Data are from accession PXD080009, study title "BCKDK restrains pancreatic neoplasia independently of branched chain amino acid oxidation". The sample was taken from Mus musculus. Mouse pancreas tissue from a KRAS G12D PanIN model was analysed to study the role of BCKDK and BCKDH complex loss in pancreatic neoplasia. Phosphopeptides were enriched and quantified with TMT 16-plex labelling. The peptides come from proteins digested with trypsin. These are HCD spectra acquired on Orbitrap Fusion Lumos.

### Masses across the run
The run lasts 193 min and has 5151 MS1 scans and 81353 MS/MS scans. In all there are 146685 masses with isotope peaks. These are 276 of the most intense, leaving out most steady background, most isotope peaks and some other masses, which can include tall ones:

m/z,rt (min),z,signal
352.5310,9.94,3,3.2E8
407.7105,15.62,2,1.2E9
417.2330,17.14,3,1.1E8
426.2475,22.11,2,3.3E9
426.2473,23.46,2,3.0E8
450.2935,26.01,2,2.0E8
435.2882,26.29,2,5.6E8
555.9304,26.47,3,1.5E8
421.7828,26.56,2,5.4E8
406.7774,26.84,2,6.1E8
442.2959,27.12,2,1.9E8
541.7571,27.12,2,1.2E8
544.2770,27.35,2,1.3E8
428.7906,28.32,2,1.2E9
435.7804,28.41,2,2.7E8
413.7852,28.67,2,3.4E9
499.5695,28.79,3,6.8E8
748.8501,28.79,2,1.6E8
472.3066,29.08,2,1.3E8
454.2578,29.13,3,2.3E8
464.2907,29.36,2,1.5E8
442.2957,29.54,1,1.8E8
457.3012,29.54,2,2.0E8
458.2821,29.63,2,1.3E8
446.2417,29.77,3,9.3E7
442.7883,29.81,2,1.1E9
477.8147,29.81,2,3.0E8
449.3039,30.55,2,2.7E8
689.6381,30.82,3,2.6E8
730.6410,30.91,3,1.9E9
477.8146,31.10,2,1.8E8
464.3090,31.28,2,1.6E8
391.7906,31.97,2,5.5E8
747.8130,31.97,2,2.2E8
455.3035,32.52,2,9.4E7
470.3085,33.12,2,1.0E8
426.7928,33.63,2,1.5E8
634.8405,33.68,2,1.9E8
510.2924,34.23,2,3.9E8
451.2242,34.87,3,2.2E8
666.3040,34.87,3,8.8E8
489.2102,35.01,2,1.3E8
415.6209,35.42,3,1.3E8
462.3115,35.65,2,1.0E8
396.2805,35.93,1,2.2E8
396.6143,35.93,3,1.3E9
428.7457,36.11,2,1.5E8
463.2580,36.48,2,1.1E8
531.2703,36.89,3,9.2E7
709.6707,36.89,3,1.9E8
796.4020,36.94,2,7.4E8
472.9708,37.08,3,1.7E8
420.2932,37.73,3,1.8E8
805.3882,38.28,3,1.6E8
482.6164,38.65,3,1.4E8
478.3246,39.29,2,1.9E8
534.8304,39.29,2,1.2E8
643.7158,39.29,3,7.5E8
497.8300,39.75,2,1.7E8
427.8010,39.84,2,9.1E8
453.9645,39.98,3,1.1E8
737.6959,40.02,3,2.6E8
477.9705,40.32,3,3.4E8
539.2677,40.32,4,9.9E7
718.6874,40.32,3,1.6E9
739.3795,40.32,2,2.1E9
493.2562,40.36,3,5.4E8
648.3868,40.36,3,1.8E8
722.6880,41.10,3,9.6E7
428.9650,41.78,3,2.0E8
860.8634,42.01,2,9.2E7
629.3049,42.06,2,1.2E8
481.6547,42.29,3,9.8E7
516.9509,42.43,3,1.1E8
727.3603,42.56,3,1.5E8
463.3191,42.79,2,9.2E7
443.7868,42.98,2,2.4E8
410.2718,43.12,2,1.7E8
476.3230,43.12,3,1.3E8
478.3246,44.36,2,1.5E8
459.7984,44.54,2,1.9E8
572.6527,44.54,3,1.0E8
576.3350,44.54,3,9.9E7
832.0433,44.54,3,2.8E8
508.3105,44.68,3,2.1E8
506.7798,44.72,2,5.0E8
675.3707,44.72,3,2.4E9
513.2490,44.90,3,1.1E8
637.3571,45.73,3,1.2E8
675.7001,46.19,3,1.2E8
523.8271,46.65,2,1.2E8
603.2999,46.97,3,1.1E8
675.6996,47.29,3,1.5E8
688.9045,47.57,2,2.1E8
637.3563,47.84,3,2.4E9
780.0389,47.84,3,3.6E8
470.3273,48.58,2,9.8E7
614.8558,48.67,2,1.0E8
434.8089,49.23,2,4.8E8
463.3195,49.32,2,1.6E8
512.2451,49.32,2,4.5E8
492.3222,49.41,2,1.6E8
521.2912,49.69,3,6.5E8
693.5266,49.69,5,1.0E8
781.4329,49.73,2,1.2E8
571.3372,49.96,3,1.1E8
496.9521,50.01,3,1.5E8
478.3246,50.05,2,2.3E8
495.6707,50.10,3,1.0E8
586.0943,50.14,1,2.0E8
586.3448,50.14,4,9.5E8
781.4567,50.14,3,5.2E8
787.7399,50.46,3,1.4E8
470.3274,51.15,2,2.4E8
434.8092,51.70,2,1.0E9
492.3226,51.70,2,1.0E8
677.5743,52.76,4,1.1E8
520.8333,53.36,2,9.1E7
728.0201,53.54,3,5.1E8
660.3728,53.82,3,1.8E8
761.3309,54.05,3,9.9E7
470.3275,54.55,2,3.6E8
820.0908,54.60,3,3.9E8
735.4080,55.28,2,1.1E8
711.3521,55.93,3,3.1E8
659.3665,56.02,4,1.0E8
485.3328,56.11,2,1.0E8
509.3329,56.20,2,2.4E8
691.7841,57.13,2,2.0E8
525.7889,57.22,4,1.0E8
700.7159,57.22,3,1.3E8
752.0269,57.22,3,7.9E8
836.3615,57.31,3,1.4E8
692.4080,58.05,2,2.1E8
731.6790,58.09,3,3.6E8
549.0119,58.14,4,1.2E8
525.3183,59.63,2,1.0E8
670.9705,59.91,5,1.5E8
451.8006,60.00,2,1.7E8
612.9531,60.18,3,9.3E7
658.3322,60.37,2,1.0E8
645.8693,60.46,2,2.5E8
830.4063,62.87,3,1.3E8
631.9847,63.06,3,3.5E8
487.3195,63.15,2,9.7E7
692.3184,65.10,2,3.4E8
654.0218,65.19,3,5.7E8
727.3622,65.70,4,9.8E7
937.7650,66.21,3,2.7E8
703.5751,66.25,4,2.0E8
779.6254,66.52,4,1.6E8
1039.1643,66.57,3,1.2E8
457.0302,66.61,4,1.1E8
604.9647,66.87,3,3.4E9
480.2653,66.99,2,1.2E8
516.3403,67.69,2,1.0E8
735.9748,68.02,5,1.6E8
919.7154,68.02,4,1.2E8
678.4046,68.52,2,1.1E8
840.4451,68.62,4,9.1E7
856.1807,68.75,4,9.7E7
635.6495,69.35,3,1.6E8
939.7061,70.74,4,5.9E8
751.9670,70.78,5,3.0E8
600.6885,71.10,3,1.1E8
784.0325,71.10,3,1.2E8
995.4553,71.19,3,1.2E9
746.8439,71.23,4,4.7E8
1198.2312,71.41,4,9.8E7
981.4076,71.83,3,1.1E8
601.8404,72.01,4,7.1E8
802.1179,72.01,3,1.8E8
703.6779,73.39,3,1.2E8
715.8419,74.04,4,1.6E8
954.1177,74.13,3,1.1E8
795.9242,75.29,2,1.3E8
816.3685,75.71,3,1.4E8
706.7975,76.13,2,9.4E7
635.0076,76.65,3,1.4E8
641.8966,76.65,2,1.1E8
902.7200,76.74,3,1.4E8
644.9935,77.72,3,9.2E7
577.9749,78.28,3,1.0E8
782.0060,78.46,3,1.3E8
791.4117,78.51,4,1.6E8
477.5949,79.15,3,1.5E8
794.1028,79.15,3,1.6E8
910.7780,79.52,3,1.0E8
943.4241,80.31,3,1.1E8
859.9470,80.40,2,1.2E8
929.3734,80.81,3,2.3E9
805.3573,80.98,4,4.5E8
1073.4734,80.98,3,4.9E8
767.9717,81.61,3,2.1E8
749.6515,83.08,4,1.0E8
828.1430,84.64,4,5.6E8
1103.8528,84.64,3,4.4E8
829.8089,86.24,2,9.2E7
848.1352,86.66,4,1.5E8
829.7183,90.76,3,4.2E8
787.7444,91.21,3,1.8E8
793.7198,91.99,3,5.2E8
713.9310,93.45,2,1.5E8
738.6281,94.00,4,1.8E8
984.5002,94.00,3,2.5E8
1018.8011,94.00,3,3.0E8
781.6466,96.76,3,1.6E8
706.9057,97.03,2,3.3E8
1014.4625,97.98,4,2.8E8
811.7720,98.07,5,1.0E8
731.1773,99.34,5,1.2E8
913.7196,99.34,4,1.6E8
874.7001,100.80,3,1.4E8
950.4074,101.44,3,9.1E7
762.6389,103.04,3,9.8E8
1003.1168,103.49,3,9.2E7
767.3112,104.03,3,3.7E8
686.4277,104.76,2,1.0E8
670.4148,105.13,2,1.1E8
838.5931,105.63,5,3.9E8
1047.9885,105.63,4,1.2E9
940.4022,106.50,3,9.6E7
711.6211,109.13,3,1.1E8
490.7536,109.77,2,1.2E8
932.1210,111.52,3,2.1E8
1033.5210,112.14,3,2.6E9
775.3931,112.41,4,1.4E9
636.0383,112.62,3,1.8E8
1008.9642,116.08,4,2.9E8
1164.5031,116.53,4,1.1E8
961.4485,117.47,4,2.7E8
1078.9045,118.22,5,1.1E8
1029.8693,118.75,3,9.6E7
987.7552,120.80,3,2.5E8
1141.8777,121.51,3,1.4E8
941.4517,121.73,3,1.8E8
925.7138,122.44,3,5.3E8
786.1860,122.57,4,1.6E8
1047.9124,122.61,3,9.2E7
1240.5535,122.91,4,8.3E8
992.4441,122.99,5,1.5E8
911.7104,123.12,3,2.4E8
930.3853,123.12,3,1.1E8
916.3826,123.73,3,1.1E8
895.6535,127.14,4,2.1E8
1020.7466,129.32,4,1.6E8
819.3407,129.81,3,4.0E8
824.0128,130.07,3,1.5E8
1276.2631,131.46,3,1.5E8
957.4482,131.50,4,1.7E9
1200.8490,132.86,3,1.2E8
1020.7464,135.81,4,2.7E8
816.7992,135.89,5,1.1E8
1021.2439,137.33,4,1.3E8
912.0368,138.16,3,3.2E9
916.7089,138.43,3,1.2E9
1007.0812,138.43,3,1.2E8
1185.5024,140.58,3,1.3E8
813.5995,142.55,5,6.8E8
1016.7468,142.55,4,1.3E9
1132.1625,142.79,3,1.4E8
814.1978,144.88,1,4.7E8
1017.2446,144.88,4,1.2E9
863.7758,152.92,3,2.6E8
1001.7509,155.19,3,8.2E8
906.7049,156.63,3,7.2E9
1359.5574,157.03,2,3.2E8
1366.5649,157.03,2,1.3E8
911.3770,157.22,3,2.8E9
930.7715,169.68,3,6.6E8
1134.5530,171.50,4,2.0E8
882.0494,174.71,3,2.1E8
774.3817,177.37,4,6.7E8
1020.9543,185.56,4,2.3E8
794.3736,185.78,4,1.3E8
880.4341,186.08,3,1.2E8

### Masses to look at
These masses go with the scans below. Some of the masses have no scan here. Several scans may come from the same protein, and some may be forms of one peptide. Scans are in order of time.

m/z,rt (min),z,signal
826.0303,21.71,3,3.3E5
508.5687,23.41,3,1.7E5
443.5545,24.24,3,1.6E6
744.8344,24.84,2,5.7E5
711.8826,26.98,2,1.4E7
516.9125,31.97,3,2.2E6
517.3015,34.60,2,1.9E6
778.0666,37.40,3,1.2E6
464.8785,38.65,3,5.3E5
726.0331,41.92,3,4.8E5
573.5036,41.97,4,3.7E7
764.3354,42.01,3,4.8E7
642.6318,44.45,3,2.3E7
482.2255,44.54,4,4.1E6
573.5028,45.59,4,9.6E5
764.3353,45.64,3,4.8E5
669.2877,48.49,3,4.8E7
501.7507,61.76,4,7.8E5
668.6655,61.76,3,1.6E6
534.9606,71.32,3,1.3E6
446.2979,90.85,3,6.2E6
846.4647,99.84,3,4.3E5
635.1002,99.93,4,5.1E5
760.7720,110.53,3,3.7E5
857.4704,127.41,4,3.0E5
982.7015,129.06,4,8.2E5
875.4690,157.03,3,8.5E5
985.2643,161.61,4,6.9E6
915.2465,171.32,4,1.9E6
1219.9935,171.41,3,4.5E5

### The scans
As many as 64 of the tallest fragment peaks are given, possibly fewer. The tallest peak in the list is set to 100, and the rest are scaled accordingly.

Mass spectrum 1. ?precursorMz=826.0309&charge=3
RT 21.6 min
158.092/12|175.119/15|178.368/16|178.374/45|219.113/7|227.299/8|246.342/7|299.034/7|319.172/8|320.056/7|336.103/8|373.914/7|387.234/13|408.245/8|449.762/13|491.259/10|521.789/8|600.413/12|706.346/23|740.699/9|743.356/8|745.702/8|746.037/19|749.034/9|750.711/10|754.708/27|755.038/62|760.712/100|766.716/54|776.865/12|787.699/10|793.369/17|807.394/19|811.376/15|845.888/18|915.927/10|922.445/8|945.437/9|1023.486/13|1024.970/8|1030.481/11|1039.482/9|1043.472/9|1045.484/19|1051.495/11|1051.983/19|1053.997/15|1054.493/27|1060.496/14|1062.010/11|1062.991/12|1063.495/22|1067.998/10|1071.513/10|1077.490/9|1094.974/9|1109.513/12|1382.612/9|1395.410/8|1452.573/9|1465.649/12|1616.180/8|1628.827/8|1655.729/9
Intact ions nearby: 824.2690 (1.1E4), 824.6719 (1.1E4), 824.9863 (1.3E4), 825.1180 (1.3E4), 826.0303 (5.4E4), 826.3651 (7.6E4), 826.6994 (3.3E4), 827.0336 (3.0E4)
Potential peptides:
1) (tmtpro)-ERS(ph)RT(ph)GSESSQTGASATSGR (confidence 45%)
2) (tmtpro)-ERS(ph)RTGS(ph)ESSQTGASATSGR (confidence 40%)
3) anything else (confidence 15%)
The fragments leave the site open.
Protein: Eukaryotic translation initiation factor 4B (Eif4b, Q8BGD9)
Identified fragments for the first candidate: 158.092 (y_1-NH3), 175.119 (y_1), 319.172 (y_3), 408.245 (b_4-H3PO4++), 491.259 (y_5), 706.346 (y_8), 793.369 (p-H3PO4+++), 807.394 (y_9), 811.376 (y_17-H3PO4++), 1109.513 (y_12), 1382.612 (y_15), 1465.649 (y_16-H3PO4)

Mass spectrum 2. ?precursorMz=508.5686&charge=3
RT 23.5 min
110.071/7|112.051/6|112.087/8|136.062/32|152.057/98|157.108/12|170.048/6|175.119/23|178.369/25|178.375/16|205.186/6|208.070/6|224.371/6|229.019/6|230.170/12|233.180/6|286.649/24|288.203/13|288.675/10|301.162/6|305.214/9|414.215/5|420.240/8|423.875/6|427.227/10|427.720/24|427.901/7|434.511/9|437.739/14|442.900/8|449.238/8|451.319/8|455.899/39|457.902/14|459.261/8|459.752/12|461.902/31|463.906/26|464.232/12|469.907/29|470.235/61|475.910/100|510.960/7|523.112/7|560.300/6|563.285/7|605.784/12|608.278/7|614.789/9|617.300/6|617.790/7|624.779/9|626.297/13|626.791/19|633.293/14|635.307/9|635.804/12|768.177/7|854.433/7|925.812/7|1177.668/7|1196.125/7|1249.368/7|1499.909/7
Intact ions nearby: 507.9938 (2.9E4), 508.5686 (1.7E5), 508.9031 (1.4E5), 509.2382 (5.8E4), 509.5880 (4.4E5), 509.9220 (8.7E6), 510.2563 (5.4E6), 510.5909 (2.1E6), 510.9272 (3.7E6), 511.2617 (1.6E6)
Potential peptides:
1) (tmtpro)-DRYDDRGS(ph)R (confidence 95%)
Protein: Eukaryotic translation initiation factor 4B (Eif4b, Q8BGD9)
Identified fragments: 112.087 (imm R-NH3), 157.108 (y_1-H2O), 175.119 (y_1), 286.649 (y_5-H3PO4++), 288.675 (b_2++), 301.162 (y_3-H3PO4), 305.214 (whole tag), 420.240 (b_1), 427.720 (b_4++), 475.910 (p-H3PO4+++), 563.285 (b_6++), 854.433 (b_4)

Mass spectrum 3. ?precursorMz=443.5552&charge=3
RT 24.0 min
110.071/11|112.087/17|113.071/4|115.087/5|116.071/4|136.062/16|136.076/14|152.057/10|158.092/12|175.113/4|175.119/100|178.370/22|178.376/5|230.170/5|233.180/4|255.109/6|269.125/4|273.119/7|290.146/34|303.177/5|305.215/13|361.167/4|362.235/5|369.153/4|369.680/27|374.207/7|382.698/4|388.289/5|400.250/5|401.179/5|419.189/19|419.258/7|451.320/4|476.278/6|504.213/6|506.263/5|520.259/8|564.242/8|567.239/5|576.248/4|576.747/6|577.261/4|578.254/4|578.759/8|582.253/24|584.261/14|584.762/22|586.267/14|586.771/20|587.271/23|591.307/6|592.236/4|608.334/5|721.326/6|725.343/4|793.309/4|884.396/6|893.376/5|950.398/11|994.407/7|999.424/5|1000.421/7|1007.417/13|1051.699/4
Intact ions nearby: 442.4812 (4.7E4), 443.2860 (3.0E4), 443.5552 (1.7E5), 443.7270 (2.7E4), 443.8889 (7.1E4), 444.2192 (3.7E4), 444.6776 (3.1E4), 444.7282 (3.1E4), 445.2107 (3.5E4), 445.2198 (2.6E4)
Potential peptides:
1) (tmtpro)-GGGDRYEDR (confidence 99%)
Protein: Eukaryotic translation initiation factor 4B (Eif4b, Q8BGD9)
Identified fragments: 112.087 (imm R-NH3), 136.076 (imm Y), 158.092 (y_1-NH3), 175.119 (y_1), 273.119 (y_2-NH3), 290.146 (y_2), 305.215 (whole tag), 361.167 (y_5-NH3++), 362.235 (b_1), 369.680 (y_5++), 374.207 (b_5++), 401.179 (y_3-H2O), 419.189 (y_3), 419.258 (b_2), 476.278 (b_3), 520.259 (b_7++), 564.242 (y_4-H2O), 582.253 (y_4), 591.307 (b_4), 721.326 (y_5-NH3), 893.376 (y_7-NH3), 950.398 (y_8-NH3)

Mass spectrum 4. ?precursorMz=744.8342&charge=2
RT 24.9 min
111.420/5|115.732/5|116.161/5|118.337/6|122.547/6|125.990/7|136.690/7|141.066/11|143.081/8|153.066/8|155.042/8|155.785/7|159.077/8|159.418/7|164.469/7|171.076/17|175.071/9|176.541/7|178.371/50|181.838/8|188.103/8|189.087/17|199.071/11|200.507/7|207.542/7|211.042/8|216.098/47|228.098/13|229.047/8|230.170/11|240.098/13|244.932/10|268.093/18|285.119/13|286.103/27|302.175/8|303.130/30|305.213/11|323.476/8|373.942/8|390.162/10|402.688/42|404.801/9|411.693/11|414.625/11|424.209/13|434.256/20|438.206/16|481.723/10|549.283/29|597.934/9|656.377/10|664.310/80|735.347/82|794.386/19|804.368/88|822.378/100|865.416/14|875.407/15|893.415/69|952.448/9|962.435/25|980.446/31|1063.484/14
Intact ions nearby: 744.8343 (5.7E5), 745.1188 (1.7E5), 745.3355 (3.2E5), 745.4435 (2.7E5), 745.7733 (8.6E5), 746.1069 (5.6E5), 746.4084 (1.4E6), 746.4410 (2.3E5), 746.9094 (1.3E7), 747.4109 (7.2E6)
Potential peptides:
1) (tmtpro)-EDDASASTSQSS (confidence 99%)
Protein: Eukaryotic translation initiation factor 4B (Eif4b, Q8BGD9)
Identified fragments: 141.066 (int(AS-H2O)), 159.077 (int(AS)), 171.076 (int(ST-H2O)), 175.071 (y_2-H2O), 188.103 (int(SQ-CO)), 189.087 (int(ST)), 216.098 (int(SQ)), 303.130 (y_3-H2O), 305.213 (whole tag), 390.162 (y_4-H2O), 434.256 (b_1), 549.283 (b_2), 664.310 (b_3), 735.347 (b_4), 794.386 (a_5), 804.368 (b_5-H2O), 822.378 (b_5), 865.416 (a_6), 875.407 (b_6-H2O), 893.415 (b_6), 952.448 (a_7), 962.435 (b_7-H2O), 980.446 (b_7), 1063.484 (b_8-H2O)

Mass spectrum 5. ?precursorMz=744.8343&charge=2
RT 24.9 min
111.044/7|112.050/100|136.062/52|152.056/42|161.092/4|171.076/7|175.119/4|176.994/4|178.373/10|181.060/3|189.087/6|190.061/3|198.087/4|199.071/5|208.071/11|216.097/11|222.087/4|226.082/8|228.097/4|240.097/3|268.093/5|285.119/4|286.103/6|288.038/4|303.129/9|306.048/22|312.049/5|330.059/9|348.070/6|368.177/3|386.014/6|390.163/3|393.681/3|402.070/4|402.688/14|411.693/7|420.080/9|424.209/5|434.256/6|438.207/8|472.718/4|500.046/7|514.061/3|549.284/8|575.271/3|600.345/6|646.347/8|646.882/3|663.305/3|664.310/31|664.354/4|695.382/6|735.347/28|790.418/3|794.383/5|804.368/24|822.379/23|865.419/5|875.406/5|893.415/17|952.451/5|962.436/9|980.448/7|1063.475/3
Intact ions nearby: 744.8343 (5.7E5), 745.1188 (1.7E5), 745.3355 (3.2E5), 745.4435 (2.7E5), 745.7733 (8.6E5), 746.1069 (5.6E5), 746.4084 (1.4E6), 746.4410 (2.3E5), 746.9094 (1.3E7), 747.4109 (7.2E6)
Same precursor as scan 4 and at about the same time. Shared peaks include that scan's b_1, b_2, b_3, b_4, b_5, b_6 and b_7.
Potential peptides:
1) (tmtpro)-EDDASASTSQSS (confidence 99%)
Protein: Eukaryotic translation initiation factor 4B (Eif4b, Q8BGD9)
Identified fragments: 303.129 (y_3-H2O), 390.163 (y_4-H2O), 434.256 (b_1), 549.284 (b_2), 664.310 (b_3), 735.347 (b_4), 794.383 (a_5), 804.368 (b_5-H2O), 822.379 (b_5), 865.419 (a_6), 875.406 (b_6-H2O), 893.415 (b_6), 952.451 (a_7), 962.436 (b_7-H2O), 980.448 (b_7), 1063.475 (b_8-H2O)

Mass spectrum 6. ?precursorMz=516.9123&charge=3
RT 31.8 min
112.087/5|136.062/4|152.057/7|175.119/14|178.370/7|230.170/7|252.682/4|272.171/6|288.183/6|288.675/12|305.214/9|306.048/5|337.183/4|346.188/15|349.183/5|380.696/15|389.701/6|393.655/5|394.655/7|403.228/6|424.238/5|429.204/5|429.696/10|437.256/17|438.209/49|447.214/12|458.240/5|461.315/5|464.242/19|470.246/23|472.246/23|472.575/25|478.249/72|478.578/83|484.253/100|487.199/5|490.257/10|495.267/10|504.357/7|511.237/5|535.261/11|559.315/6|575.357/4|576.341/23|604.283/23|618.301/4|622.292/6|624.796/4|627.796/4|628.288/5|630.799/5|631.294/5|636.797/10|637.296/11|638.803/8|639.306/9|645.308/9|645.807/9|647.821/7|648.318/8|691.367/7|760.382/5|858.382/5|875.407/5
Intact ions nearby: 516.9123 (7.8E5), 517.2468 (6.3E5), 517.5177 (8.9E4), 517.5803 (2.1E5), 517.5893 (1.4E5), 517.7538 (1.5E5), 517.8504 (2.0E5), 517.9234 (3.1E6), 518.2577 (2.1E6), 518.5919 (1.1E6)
Potential peptides:
1) (tmtpro)-RDDRS(ph)WSSR (confidence 95%)
Protein: Eukaryotic translation initiation factor 4B (Eif4b, Q8BGD9)
Identified fragments: 112.087 (imm R-NH3), 175.119 (y_1), 288.675 (b_2++), 305.214 (whole tag), 337.183 (b_3-H2O++), 346.188 (b_3++), 349.183 (y_3), 380.696 (y_6-H3PO4++), 424.238 (b_4++), 438.209 (y_7-H3PO4++), 461.315 (b_1), 484.253 (p-H3PO4+++), 487.199 (y_7++), 511.237 (p-NH3+++), 535.261 (y_4), 559.315 (b_2-NH3), 576.341 (b_2), 604.283 (y_5-H3PO4), 691.367 (b_3), 760.382 (y_6-H3PO4), 875.407 (y_7-H3PO4)

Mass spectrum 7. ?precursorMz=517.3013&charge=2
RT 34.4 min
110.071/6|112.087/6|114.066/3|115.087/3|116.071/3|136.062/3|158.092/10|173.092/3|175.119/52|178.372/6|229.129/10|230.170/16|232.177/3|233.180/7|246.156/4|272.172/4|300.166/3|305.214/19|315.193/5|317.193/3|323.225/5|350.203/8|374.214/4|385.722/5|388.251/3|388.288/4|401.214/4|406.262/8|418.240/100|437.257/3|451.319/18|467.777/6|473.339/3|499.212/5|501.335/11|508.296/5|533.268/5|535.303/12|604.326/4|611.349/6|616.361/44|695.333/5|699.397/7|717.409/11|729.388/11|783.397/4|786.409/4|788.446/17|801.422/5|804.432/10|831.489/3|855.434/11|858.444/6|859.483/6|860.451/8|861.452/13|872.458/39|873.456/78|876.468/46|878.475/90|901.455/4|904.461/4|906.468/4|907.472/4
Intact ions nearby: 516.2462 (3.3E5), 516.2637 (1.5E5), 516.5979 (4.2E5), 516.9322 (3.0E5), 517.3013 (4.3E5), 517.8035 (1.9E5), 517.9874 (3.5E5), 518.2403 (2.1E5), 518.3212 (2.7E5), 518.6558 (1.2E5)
Potential peptides:
1) (tmtpro)-PVDTAAR (confidence 98%)
Protein: Eukaryotic translation initiation factor 4B (Eif4b, Q8BGD9)
Identified fragments: 112.087 (imm R-NH3), 158.092 (y_1-NH3), 175.119 (y_1), 229.129 (y_2-NH3), 246.156 (y_2), 300.166 (y_3-NH3), 305.214 (whole tag), 317.193 (y_3), 401.214 (y_4-NH3), 418.240 (y_4), 473.339 (a_2), 501.335 (b_2), 508.296 (p-H2O++), 533.268 (y_5), 616.361 (b_3), 699.397 (b_4-H2O), 717.409 (b_4), 788.446 (b_5), 831.489 (a_6), 859.483 (b_6)

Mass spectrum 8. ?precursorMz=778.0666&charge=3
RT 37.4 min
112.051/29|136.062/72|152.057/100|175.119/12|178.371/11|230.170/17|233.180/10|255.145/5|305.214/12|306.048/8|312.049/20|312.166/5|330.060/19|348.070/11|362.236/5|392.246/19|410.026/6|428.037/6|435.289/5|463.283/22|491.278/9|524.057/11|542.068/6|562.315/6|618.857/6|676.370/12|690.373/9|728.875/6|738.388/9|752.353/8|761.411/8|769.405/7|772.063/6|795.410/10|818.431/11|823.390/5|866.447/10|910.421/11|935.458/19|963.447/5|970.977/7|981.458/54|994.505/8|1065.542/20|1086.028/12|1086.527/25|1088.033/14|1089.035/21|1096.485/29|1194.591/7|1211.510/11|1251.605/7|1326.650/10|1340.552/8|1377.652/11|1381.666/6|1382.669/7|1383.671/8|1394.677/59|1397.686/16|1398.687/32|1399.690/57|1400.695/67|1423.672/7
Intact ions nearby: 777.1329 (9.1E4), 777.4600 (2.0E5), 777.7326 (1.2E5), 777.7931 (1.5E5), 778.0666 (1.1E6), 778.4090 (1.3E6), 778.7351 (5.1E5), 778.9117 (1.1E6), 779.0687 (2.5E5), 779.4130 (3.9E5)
Potential peptides:
1) (tmtpro)-SAPK(tmtpro)EDDASASTSQSSR (confidence 99%)
Protein: Eukaryotic translation initiation factor 4B (Eif4b, Q8BGD9)
Identified fragments: 175.119 (y_1), 305.214 (whole tag), 392.246 (b_1), 435.289 (a_2), 463.283 (b_2), 618.857 (b_6++), 676.370 (b_7++), 752.353 (y_7), 772.063 (p-H2O+++), 823.390 (y_8), 910.421 (y_9), 935.458 (y_15++), 963.447 (y_10-H2O), 970.977 (y_16++), 981.458 (y_10), 1096.485 (y_11), 1211.510 (y_12), 1340.552 (y_13)
Probable co-eluting peptide: (tmtpro)-GEAGAAGPSGPAGPR, charge 2, m/z 778.41; its peaks: 491.278 (b_2), 562.315 (b_3), 690.373 (b_5), 738.388 (y_8), 761.411 (b_6), 795.410 (y_9), 818.431 (b_7), 866.447 (y_10), 994.505 (y_12), 1065.542 (y_13), 1194.591 (y_14)

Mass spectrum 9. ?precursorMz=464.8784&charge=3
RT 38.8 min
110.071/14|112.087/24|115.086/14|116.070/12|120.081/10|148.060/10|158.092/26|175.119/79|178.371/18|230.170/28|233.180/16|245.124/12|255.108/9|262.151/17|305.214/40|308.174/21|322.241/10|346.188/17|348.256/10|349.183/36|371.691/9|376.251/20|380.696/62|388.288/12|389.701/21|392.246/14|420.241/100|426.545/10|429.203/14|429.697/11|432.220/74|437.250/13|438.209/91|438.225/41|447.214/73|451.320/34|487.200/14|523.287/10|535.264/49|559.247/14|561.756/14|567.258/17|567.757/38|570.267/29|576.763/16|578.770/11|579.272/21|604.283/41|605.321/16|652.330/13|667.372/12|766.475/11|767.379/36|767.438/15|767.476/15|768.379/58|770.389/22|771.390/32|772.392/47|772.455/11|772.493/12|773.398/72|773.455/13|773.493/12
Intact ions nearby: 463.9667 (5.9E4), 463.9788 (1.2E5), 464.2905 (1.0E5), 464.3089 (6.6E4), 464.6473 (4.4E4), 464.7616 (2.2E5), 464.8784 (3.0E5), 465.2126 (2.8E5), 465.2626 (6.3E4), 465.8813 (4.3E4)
Compared with scan 6, the neutral mass is about 156.10 Da lighter. Shared peaks include that scan's y_1, y_3 and y_7++. Moved by the same mass, divided by the ion's charge: scan 6's b_2 to 420.241 (b_1 here), b_3 to 535.264 (b_2 here), b_4++ to 346.188 (b_3++ here).
Potential peptides:
1) (tmtpro)-DDRS(ph)WSSR (confidence 60%)
2) (tmtpro)-DDRSWS(ph)SR (confidence 40%)
The fragments leave the site open.
Protein: Eukaryotic translation initiation factor 4B (Eif4b, Q8BGD9)
Identified fragments for the first candidate: 112.087 (imm R-NH3), 158.092 (y_1-NH3), 175.119 (y_1), 245.124 (y_2-NH3), 262.151 (y_2), 305.214 (whole tag), 346.188 (b_3++), 349.183 (y_3), 380.696 (b_4-H3PO4++), 392.246 (a_1), 420.241 (b_1), 432.220 (p-H3PO4+++), 438.209 (y_7-H3PO4++), 487.200 (y_7++), 535.264 (b_2), 604.283 (y_5-H3PO4)

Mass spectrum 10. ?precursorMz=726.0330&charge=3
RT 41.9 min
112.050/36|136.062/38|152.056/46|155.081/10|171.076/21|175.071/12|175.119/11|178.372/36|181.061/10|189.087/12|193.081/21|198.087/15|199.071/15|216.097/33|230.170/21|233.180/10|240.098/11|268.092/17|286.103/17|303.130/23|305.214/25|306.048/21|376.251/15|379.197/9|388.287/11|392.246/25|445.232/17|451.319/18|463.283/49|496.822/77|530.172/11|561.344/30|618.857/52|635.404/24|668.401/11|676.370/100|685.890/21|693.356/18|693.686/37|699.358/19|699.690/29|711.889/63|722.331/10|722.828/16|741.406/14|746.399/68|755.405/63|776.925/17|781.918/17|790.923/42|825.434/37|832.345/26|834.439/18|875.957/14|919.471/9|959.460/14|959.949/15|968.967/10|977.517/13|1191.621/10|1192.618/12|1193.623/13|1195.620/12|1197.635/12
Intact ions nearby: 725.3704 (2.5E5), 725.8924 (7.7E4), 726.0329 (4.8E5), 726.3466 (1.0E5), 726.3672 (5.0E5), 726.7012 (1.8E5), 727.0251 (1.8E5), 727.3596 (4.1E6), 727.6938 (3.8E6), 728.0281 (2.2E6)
Compared with scan 8, the neutral mass is about 156.10 Da lighter. The peaks in common include that scan's b_1, b_2, b_6++ and b_7++.
Potential peptides:
1) (tmtpro)-SAPK(tmtpro)EDDASASTSQSS (confidence 99%)
Protein: Eukaryotic translation initiation factor 4B (Eif4b, Q8BGD9)
Identified fragments: 171.076 (int(ST-H2O)), 175.071 (y_2-H2O), 189.087 (int(ST)), 193.081 (y_2), 198.087 (int(SQ-H2O)), 216.097 (int(SQ)), 303.130 (y_3-H2O), 305.214 (whole tag), 392.246 (b_1), 463.283 (b_2), 496.822 (b_4++), 561.344 (b_5++), 618.857 (b_6++), 676.370 (b_7++), 711.889 (b_8++), 746.399 (b_9-H2O++), 755.405 (b_9++), 781.918 (b_10-H2O++), 790.923 (b_10++), 825.434 (b_11-H2O++), 834.439 (b_11++), 875.957 (b_12-H2O++), 919.471 (b_13-H2O++)

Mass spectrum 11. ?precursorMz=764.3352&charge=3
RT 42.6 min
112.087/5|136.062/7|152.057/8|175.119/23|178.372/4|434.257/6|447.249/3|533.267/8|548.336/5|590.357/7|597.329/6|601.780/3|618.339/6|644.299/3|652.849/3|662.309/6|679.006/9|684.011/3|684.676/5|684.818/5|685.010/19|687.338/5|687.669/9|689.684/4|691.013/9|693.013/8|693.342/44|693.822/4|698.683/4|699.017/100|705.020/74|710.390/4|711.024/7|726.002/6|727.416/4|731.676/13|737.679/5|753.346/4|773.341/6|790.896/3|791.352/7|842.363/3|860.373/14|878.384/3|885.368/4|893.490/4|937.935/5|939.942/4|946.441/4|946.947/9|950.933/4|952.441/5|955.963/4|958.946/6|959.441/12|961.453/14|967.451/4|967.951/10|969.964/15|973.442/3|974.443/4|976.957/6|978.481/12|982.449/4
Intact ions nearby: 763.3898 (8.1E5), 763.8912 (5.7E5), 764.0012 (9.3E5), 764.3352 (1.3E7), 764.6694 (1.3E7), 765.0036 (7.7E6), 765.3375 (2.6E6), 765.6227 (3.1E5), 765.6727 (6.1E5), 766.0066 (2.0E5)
Potential peptides:
1) (tmtpro)-ERHPS(ph)WRS(ph)EETQER (confidence 99%)
Protein: Eukaryotic translation initiation factor 4B (Eif4b, Q8BGD9)
Identified fragments: 112.087 (imm R-NH3), 175.119 (y_1), 434.257 (b_1), 447.249 (b_5-H3PO4++), 533.267 (y_4), 590.357 (b_2), 601.780 (y_9-H3PO4++), 618.339 (b_7-H3PO4++), 644.299 (y_5-H2O), 662.309 (y_5), 710.390 (b_3-NH3), 727.416 (b_3), 731.676 (p-H3PO4+++), 773.341 (y_6-H2O), 791.352 (y_6), 860.373 (y_7-H3PO4), 893.490 (b_5-H3PO4), 974.443 (b_5-NH3)

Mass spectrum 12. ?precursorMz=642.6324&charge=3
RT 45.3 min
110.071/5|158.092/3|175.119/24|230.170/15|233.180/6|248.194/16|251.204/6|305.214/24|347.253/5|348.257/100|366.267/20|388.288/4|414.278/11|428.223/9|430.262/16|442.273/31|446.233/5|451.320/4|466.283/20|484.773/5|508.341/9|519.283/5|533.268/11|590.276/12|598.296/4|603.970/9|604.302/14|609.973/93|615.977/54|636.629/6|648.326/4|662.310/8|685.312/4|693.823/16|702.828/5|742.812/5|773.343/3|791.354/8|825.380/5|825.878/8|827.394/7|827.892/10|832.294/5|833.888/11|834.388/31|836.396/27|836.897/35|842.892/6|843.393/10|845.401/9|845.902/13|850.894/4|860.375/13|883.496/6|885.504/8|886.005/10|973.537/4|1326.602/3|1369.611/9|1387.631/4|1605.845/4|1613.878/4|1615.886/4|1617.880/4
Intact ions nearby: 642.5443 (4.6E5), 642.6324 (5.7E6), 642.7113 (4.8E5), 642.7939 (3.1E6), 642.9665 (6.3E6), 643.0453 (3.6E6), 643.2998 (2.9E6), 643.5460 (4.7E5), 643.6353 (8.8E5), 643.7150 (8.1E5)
Compared with scan 11, this peptide measures about 365.11 Da lighter. Shared peaks include scan 11's y_1, y_4, y_5 and y_6.
Potential peptides:
1) (tmtpro)-HPSWRS(ph)EETQER (confidence 99%)
Protein: Eukaryotic translation initiation factor 4B (Eif4b, Q8BGD9)
Identified fragments: 110.071 (imm H), 158.092 (y_1-NH3), 175.119 (y_1), 305.214 (whole tag), 414.278 (a_1), 442.273 (b_1), 484.773 (b_5++), 519.283 (b_6-H3PO4++), 533.268 (y_4), 609.973 (p-H3PO4+++), 636.629 (p-H2O+++), 648.326 (b_8-H3PO4++), 662.310 (y_5), 693.823 (y_11-H3PO4++), 742.812 (y_11++), 773.343 (y_6-H2O), 791.354 (y_6), 827.394 (b_11-H3PO4++), 827.892 (b_11-H3PO4++ iso1), 860.375 (y_7-H3PO4)

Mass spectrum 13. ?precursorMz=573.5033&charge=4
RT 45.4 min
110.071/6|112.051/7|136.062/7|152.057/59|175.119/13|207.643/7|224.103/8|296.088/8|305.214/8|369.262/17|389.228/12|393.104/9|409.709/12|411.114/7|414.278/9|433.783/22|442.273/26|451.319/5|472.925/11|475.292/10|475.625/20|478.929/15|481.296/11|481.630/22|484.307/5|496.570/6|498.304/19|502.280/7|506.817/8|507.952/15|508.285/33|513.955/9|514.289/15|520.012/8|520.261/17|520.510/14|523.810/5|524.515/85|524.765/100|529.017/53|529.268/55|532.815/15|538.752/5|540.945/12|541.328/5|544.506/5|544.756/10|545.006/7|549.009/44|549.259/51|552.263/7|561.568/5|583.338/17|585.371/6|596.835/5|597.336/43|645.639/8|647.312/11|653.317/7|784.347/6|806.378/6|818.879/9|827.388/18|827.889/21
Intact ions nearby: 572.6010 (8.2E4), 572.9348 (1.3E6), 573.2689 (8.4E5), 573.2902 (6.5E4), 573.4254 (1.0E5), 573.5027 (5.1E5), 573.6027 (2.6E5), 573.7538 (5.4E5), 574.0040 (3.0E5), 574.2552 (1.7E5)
Potential peptides:
1) (tmtpro)-HPS(ph)WRS(ph)EETQERER (confidence 85%)
2) anything else (confidence 15%)
Protein: Eukaryotic translation initiation factor 4B (Eif4b, Q8BGD9)
Identified fragments: 110.071 (imm H), 175.119 (y_1), 305.214 (whole tag), 409.709 (y_6++), 414.278 (a_1), 442.273 (b_1), 538.752 (y_8++), 549.009 (p-H3PO4++++), 549.259 (p-H3PO4++++ iso1)

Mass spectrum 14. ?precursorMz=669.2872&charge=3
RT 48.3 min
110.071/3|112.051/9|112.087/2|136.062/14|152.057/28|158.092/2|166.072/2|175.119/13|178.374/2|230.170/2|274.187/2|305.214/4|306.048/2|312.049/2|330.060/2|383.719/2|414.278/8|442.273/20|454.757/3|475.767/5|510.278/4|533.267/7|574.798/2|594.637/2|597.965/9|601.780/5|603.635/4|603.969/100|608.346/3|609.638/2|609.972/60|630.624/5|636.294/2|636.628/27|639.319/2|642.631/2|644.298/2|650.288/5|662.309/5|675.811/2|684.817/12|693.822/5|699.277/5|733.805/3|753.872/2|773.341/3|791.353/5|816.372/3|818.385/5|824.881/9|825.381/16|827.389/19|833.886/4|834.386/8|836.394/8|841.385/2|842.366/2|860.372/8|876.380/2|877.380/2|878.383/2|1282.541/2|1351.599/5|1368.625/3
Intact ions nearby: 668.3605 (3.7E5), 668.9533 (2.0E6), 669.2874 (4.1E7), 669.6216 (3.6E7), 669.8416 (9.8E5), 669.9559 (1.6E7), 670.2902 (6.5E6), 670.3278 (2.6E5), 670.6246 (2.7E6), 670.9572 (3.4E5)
Against scan 12, this peptide measures about 79.96 Da heavier. The peaks in common include that scan's b_1, y_1, y_4, y_5 and y_6.
Potential peptides:
1) (tmtpro)-HPS(ph)WRS(ph)EETQER (confidence 99%)
Protein: Eukaryotic translation initiation factor 4B (Eif4b, Q8BGD9)
Identified fragments: 110.071 (imm H), 112.087 (imm R-NH3), 158.092 (y_1-NH3), 175.119 (y_1), 305.214 (whole tag), 414.278 (a_1), 442.273 (b_1), 475.767 (b_5-H3PO4++), 533.267 (y_4), 601.780 (y_9-H3PO4++), 608.346 (b_3-H3PO4), 636.628 (p-H3PO4+++), 644.298 (y_5-H2O), 662.309 (y_5), 733.805 (y_11-H3PO4++), 773.341 (y_6-H2O), 791.353 (y_6), 860.372 (y_7-H3PO4)

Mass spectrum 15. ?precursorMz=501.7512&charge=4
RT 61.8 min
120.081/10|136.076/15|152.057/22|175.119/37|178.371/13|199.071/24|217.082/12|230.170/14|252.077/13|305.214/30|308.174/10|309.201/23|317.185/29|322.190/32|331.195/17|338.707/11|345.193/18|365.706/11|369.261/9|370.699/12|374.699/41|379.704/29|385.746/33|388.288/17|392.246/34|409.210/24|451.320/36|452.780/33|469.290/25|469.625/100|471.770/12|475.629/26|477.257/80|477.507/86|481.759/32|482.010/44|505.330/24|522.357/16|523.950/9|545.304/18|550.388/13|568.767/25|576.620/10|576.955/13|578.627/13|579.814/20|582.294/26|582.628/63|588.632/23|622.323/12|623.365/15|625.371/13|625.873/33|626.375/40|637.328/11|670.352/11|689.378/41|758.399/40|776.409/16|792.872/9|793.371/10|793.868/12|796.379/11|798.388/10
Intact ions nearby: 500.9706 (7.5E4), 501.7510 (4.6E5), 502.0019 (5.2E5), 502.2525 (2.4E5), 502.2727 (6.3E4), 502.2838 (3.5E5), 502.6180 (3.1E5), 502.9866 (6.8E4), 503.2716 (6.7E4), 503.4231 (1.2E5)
Potential peptides:
1) (tmtpro)-RGDDS(ph)FGDK(tmtpro)YR (confidence 99%)
Protein: Eukaryotic translation initiation factor 4B (Eif4b, Q8BGD9)
Identified fragments: 120.081 (imm F), 136.076 (imm Y), 175.119 (y_1), 305.214 (whole tag), 317.185 (b_3++), 374.699 (b_4++), 385.746 (y_3++), 409.210 (b_5-H3PO4++), 471.770 (y_5++), 477.257 (p-H3PO4++++), 477.507 (p-H3PO4++++ iso1), 545.304 (y_6++), 568.767 (b_8-H3PO4++), 579.814 (y_7-H3PO4++), 637.328 (y_8-H3PO4++)

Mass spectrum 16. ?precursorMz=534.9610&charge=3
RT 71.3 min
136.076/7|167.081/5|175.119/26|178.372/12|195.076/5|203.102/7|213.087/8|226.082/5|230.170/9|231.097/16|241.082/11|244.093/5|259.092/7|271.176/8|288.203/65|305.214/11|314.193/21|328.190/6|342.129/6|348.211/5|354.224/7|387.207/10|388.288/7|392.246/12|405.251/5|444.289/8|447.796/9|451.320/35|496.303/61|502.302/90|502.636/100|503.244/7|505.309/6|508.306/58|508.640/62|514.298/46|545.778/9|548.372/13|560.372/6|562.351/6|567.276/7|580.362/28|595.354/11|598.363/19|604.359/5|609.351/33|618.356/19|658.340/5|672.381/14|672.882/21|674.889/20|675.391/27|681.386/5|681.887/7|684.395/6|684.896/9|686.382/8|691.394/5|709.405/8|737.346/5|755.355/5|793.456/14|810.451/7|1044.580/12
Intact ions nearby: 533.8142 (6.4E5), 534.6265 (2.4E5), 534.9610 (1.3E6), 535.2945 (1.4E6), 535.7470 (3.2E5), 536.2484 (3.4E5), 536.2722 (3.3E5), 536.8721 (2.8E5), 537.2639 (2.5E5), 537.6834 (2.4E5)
Potential peptides:
1) (tmtpro)-RPGPPLS(ph)PEIR (confidence 99%)
Protein: Chromosome alignment-maintaining phosphoprotein 1 (Champ1, Q8K327)
Identified fragments: 175.119 (y_1), 271.176 (y_2-NH3), 288.203 (y_2), 305.214 (whole tag), 348.211 (b_4-NH3++), 405.251 (b_5++), 496.303 (b_7-H3PO4++), 502.302 (p-H3PO4+++), 502.636 (p-H3PO4+++ iso1), 514.298 (y_4), 598.363 (b_3-NH3), 609.351 (b_9-H3PO4++), 658.340 (b_9++), 793.456 (y_7-H3PO4), 1044.580 (y_10-H3PO4)

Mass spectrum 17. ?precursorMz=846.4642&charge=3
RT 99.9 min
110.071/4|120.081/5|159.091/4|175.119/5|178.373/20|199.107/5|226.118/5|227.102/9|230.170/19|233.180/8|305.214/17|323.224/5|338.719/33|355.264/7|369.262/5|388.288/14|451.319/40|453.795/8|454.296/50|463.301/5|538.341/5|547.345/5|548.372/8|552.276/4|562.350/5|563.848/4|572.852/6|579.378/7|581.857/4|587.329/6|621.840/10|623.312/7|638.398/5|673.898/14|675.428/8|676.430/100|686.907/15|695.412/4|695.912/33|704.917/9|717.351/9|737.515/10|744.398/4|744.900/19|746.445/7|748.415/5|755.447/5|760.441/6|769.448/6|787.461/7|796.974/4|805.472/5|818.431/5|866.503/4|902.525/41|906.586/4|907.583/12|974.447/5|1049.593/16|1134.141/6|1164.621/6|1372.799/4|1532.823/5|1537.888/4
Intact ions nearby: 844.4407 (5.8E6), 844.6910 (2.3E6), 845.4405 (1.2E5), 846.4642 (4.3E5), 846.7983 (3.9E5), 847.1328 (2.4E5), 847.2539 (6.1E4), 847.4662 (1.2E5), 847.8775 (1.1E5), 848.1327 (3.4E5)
Potential peptides:
1) (tmtpro)-K(tmtpro)TS(ph)PASLDFPEPQK(tmtpro) (confidence 98%)
Protein: Chromosome alignment-maintaining phosphoprotein 1 (Champ1, Q8K327)
Identified fragments: 120.081 (imm F), 199.107 (int(PE-CO)), 226.118 (int(PQ)), 227.102 (int(PE)), 305.214 (whole tag), 338.719 (y_3++), 369.262 (b_1++), 451.319 (y_1), 454.296 (b_3-H3PO4++), 538.341 (b_5-H3PO4++), 562.350 (y_2-NH3), 579.378 (y_2), 581.857 (b_6-H3PO4++), 587.329 (b_5++), 621.840 (b_6-H2O++), 638.398 (b_7-H3PO4++), 676.430 (y_3), 695.912 (b_8-H3PO4++), 737.515 (b_1), 744.900 (b_8++), 769.448 (b_9-H3PO4++), 787.461 (y_4-H2O), 805.472 (y_4), 818.431 (b_9++), 902.525 (y_5), 907.583 (b_3-H3PO4), 1049.593 (y_6), 1164.621 (y_7), 1532.823 (y_11), 1537.888 (b_9-H3PO4)

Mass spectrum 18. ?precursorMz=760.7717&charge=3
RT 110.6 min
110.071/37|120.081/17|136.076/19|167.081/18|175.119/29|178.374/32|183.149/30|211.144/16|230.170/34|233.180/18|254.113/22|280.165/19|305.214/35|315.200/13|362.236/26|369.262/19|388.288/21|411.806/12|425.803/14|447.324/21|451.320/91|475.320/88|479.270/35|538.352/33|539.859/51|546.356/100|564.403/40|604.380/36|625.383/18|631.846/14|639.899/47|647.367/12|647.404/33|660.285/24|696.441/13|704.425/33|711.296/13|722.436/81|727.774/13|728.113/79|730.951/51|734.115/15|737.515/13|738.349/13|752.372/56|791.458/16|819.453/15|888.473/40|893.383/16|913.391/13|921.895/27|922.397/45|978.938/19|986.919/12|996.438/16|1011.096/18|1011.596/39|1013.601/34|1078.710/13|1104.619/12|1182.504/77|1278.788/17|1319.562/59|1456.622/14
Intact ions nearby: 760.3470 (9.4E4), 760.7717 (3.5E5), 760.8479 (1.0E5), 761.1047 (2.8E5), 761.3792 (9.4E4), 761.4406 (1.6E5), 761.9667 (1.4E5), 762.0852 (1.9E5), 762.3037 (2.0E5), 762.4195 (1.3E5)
Potential peptides:
1) (tmtpro)-K(tmtpro)LLDEALS(ph)PSSK(tmtpro) (confidence 99%)
Protein: Chromosome alignment-maintaining phosphoprotein 1 (Champ1, Q8K327)
Identified fragments: 305.214 (whole tag), 369.262 (b_1++), 425.803 (b_2++), 451.320 (y_1), 538.352 (y_2), 539.859 (b_4++), 604.380 (b_5++), 625.383 (y_3), 639.899 (b_6++), 696.441 (b_7++), 704.425 (y_4-H2O), 722.436 (y_4), 728.113 (p-H3PO4+++), 730.951 (b_8-H3PO4++), 737.515 (b_1), 791.458 (y_5-H3PO4), 819.453 (b_9-H2O++), 1078.710 (b_4), 1104.619 (y_8-H3PO4), 1278.788 (b_6)

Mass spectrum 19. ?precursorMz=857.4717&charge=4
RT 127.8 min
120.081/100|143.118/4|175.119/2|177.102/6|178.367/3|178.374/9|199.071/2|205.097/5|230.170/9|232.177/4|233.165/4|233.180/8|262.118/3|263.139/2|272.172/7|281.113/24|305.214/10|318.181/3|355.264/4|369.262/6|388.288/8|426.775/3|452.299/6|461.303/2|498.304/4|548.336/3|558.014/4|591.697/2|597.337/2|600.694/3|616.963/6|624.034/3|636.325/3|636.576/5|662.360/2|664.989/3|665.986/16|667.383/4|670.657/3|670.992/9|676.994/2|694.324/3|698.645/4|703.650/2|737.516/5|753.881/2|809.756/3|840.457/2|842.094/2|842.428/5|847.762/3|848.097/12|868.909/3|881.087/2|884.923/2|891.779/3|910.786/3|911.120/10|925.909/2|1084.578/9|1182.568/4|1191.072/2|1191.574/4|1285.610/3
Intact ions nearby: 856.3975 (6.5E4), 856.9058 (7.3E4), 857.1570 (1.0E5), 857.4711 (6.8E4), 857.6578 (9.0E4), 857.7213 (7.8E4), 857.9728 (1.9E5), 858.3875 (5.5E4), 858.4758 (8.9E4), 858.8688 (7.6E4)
Potential peptides:
1) (tmtpro)-K(tmtpro)PS(ph)PAESPELWK(tmtpro)PFPAIASEPR (confidence 65%)
2) (tmtpro)-K(tmtpro)PSPAES(ph)PELWK(tmtpro)PFPAIASEPR (confidence 25%)
The fragments leave the site open.
Protein: Chromosome alignment-maintaining phosphoprotein 1 (Champ1, Q8K327)
Identified fragments for the first candidate: 120.081 (imm F), 175.119 (y_1), 272.172 (y_2), 305.214 (whole tag), 369.262 (b_1++), 452.299 (b_3-H3PO4++), 597.337 (int(PFPAIA)), 737.516 (b_1), 840.457 (y_8), 1084.578 (y_10)

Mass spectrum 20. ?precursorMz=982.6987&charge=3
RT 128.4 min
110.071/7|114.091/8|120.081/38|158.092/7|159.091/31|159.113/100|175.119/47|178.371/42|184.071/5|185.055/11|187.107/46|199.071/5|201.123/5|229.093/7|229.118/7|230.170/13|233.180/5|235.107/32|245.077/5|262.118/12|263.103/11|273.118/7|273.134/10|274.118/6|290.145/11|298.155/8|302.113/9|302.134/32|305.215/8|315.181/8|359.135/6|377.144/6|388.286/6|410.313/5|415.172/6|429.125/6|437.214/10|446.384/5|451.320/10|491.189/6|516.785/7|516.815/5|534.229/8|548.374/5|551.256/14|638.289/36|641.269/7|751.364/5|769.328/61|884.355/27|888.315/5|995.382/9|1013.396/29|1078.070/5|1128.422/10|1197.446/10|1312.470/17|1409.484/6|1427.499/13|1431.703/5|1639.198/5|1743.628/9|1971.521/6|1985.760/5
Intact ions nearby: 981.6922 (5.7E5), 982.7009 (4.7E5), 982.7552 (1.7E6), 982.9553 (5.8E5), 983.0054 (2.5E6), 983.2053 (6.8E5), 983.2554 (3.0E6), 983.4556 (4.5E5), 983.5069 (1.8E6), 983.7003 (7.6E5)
Potential peptides: no confident match

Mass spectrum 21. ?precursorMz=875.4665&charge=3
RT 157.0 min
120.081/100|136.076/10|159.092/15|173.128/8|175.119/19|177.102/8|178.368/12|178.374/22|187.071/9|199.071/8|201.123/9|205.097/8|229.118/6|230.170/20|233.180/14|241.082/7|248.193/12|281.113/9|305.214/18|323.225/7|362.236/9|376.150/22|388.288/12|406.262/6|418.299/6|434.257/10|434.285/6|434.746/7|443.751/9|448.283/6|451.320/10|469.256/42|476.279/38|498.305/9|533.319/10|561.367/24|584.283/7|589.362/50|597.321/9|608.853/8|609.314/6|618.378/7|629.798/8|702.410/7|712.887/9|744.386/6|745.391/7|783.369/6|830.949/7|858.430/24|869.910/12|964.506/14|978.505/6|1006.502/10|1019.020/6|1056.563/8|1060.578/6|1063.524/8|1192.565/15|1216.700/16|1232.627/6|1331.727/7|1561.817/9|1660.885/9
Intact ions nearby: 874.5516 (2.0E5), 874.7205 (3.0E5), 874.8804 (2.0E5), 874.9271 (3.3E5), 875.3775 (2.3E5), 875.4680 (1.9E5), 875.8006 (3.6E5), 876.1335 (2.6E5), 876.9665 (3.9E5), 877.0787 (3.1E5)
Potential peptides:
1) (tmtpro)-GNLPYDVTEDSIK(tmtpro)DFFR (confidence 99%)
Protein: Eukaryotic translation initiation factor 4B (Eif4b, Q8BGD9)
Identified fragments: 120.081 (imm F), 136.076 (imm Y), 173.128 (int(VT-CO)), 175.119 (y_1), 201.123 (int(VT)), 305.214 (whole tag), 362.236 (b_1), 376.150 (int(PYD)), 448.283 (a_2), 469.256 (y_3), 476.279 (b_2), 561.367 (a_3), 584.283 (y_4), 589.362 (b_3), 608.853 (y_7++), 830.949 (y_11++), 964.506 (b_6), 1216.700 (y_7), 1331.727 (y_8), 1561.817 (y_10), 1660.885 (y_11)

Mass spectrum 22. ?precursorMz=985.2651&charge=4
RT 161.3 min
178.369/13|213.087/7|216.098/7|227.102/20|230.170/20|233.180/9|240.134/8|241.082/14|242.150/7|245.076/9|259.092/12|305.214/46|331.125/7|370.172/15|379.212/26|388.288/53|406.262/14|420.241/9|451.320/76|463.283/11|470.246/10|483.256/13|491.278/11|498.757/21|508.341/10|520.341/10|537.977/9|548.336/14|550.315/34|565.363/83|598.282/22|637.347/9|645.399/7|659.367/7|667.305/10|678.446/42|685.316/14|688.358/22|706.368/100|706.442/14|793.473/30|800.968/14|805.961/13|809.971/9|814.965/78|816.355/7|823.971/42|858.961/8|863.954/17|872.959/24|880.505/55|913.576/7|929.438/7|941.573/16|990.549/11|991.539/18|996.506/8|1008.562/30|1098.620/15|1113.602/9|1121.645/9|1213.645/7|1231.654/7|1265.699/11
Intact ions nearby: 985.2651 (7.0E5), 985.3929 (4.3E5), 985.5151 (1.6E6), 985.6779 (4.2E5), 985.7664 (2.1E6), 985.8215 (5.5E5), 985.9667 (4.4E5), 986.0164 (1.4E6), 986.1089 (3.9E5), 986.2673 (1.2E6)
Potential peptides:
1) (tmtpro)-TGSSS(ph)PPGGLSK(tmtpro)PGSQLDSMLGSLQSDLNK(tmtpro) (confidence 95%)
Protein: Paxillin (Pxn, Q8VI36)
Identified fragments: 216.098 (int(SQ)), 242.150 (int(QL)), 305.214 (whole tag), 331.125 (int(QSD)), 370.172 (int(PGSQ)), 406.262 (b_1), 451.320 (y_1), 463.283 (b_2), 483.256 (int(PGSQL)), 520.341 (int(SK(tmtpro))), 548.336 (y_2-NH3), 550.315 (b_3), 565.363 (y_2), 598.282 (int(PGSQLD)), 637.347 (b_4), 678.446 (y_3), 706.368 (b_5-H3PO4), 793.473 (y_4), 823.971 (b_12-H3PO4++), 863.954 (b_12-H2O++), 872.959 (b_12++), 880.505 (y_5), 990.549 (y_6-H2O), 991.539 (y_6-NH3), 1008.562 (y_6), 1121.645 (y_7), 1231.654 (b_20-H3PO4++), 1265.699 (y_9)

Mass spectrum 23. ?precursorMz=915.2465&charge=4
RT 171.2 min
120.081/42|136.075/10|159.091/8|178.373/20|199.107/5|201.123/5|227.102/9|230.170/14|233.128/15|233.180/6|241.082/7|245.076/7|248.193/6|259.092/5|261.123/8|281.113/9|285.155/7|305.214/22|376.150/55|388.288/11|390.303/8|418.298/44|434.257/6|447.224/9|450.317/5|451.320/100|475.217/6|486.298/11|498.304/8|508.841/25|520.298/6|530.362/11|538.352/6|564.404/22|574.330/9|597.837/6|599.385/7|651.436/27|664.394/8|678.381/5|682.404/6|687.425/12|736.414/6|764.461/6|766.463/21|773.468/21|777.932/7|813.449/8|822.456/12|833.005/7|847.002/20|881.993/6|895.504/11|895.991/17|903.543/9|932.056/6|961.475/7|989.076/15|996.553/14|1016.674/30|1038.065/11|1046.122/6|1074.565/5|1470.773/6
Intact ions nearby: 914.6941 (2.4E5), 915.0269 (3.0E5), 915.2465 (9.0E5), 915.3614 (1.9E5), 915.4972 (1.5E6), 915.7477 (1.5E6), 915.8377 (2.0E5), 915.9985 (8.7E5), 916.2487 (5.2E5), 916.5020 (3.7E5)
Potential peptides:
1) (tmtpro)-LPK(tmtpro)S(ph)PPYTAFLGNLPYDVTEDSIK(tmtpro) (confidence 99%)
Protein: Eukaryotic translation initiation factor 4B (Eif4b, Q8BGD9)
Identified fragments: 120.081 (imm F), 136.075 (imm Y), 201.123 (int(VT)), 233.128 (int(PY-CO)), 245.076 (int(ED)), 261.123 (int(PY)), 285.155 (int(LGN)), 305.214 (whole tag), 376.150 (int(PYD)), 390.303 (a_1), 418.298 (b_1), 451.320 (y_1), 475.217 (int(PYDV)), 508.841 (b_4-H3PO4++), 530.362 (int(PK(tmtpro))), 564.404 (y_2), 597.837 (b_5-NH3++), 651.436 (y_3), 687.425 (b_7-H3PO4++), 736.414 (b_7++), 766.463 (y_4), 773.468 (b_9-H3PO4++), 777.932 (b_8-H2O++), 813.449 (b_9-H2O++), 822.456 (b_9++), 847.002 (b_10-H3PO4++), 895.504 (y_5), 895.991 (b_10++), 903.543 (b_11-H3PO4++), 932.056 (b_12-H3PO4++), 989.076 (b_13-H3PO4++), 996.553 (y_6), 1016.674 (b_4-H3PO4), 1038.065 (b_13++), 1470.773 (y_10)

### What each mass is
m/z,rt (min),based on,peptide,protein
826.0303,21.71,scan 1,(tmtpro)-ERS(ph)RT(ph)GSESSQTGASATSGR (site uncertain),Eif4b
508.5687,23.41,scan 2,(tmtpro)-DRYDDRGS(ph)R,Eif4b
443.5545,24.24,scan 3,(tmtpro)-GGGDRYEDR,Eif4b
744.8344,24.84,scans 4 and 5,(tmtpro)-EDDASASTSQSS,Eif4b
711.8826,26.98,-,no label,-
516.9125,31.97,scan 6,(tmtpro)-RDDRS(ph)WSSR,Eif4b
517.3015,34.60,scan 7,(tmtpro)-PVDTAAR,Eif4b
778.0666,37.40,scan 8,(tmtpro)-SAPK(tmtpro)EDDASASTSQSSR,Eif4b
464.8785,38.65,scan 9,(tmtpro)-DDRS(ph)WSSR (site uncertain),Eif4b
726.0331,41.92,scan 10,(tmtpro)-SAPK(tmtpro)EDDASASTSQSS,Eif4b
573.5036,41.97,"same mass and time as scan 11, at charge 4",(tmtpro)-ERHPS(ph)WRS(ph)EETQER,Eif4b
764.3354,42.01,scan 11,(tmtpro)-ERHPS(ph)WRS(ph)EETQER,Eif4b
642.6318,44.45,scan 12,(tmtpro)-HPSWRS(ph)EETQER,Eif4b
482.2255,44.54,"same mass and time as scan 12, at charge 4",(tmtpro)-HPSWRS(ph)EETQER,Eif4b
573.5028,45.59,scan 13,(tmtpro)-HPS(ph)WRS(ph)EETQERER,Eif4b
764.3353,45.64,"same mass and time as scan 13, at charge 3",(tmtpro)-HPS(ph)WRS(ph)EETQERER,Eif4b
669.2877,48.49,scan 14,(tmtpro)-HPS(ph)WRS(ph)EETQER,Eif4b
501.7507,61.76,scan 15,(tmtpro)-RGDDS(ph)FGDK(tmtpro)YR,Eif4b
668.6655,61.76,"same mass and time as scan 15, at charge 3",(tmtpro)-RGDDS(ph)FGDK(tmtpro)YR,Eif4b
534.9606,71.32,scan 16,(tmtpro)-RPGPPLS(ph)PEIR,Champ1
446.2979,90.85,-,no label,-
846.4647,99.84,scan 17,(tmtpro)-K(tmtpro)TS(ph)PASLDFPEPQK(tmtpro),Champ1
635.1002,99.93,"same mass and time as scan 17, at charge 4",(tmtpro)-K(tmtpro)TS(ph)PASLDFPEPQK(tmtpro),Champ1
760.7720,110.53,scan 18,(tmtpro)-K(tmtpro)LLDEALS(ph)PSSK(tmtpro),Champ1
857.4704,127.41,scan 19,(tmtpro)-K(tmtpro)PS(ph)PAESPELWK(tmtpro)PFPAIASEPR (site uncertain),Champ1
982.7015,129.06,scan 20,no label,-
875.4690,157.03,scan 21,(tmtpro)-GNLPYDVTEDSIK(tmtpro)DFFR,Eif4b
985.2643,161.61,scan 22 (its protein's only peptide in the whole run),(tmtpro)-TGSSS(ph)PPGGLSK(tmtpro)PGSQLDSMLGSLQSDLNK(tmtpro),Pxn (rests on one peptide)
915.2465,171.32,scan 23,(tmtpro)-LPK(tmtpro)S(ph)PPYTAFLGNLPYDVTEDSIK(tmtpro),Eif4b
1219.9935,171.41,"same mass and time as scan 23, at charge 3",(tmtpro)-LPK(tmtpro)S(ph)PPYTAFLGNLPYDVTEDSIK(tmtpro),Eif4b

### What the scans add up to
- Scans 1, 2, 3, 4, 5, 6, 7, 8, 9, 10, 11, 12, 13, 14, 15, 21 and 23: 15 peptides of Eukaryotic translation initiation factor 4B (Eif4b, Q8BGD9). These scans cover residues 90-117, 215-225, 256-264, 293-301, 305-313, 340-356, 366-372 and 402-435 of its 611 residues.
- Scans 16, 17, 18 and 19: 4 peptides of Chromosome alignment-maintaining phosphoprotein 1 (Champ1, Q8K327). These scans cover residues 270-291, 410-420, 446-459 and 596-607 of its 802 residues.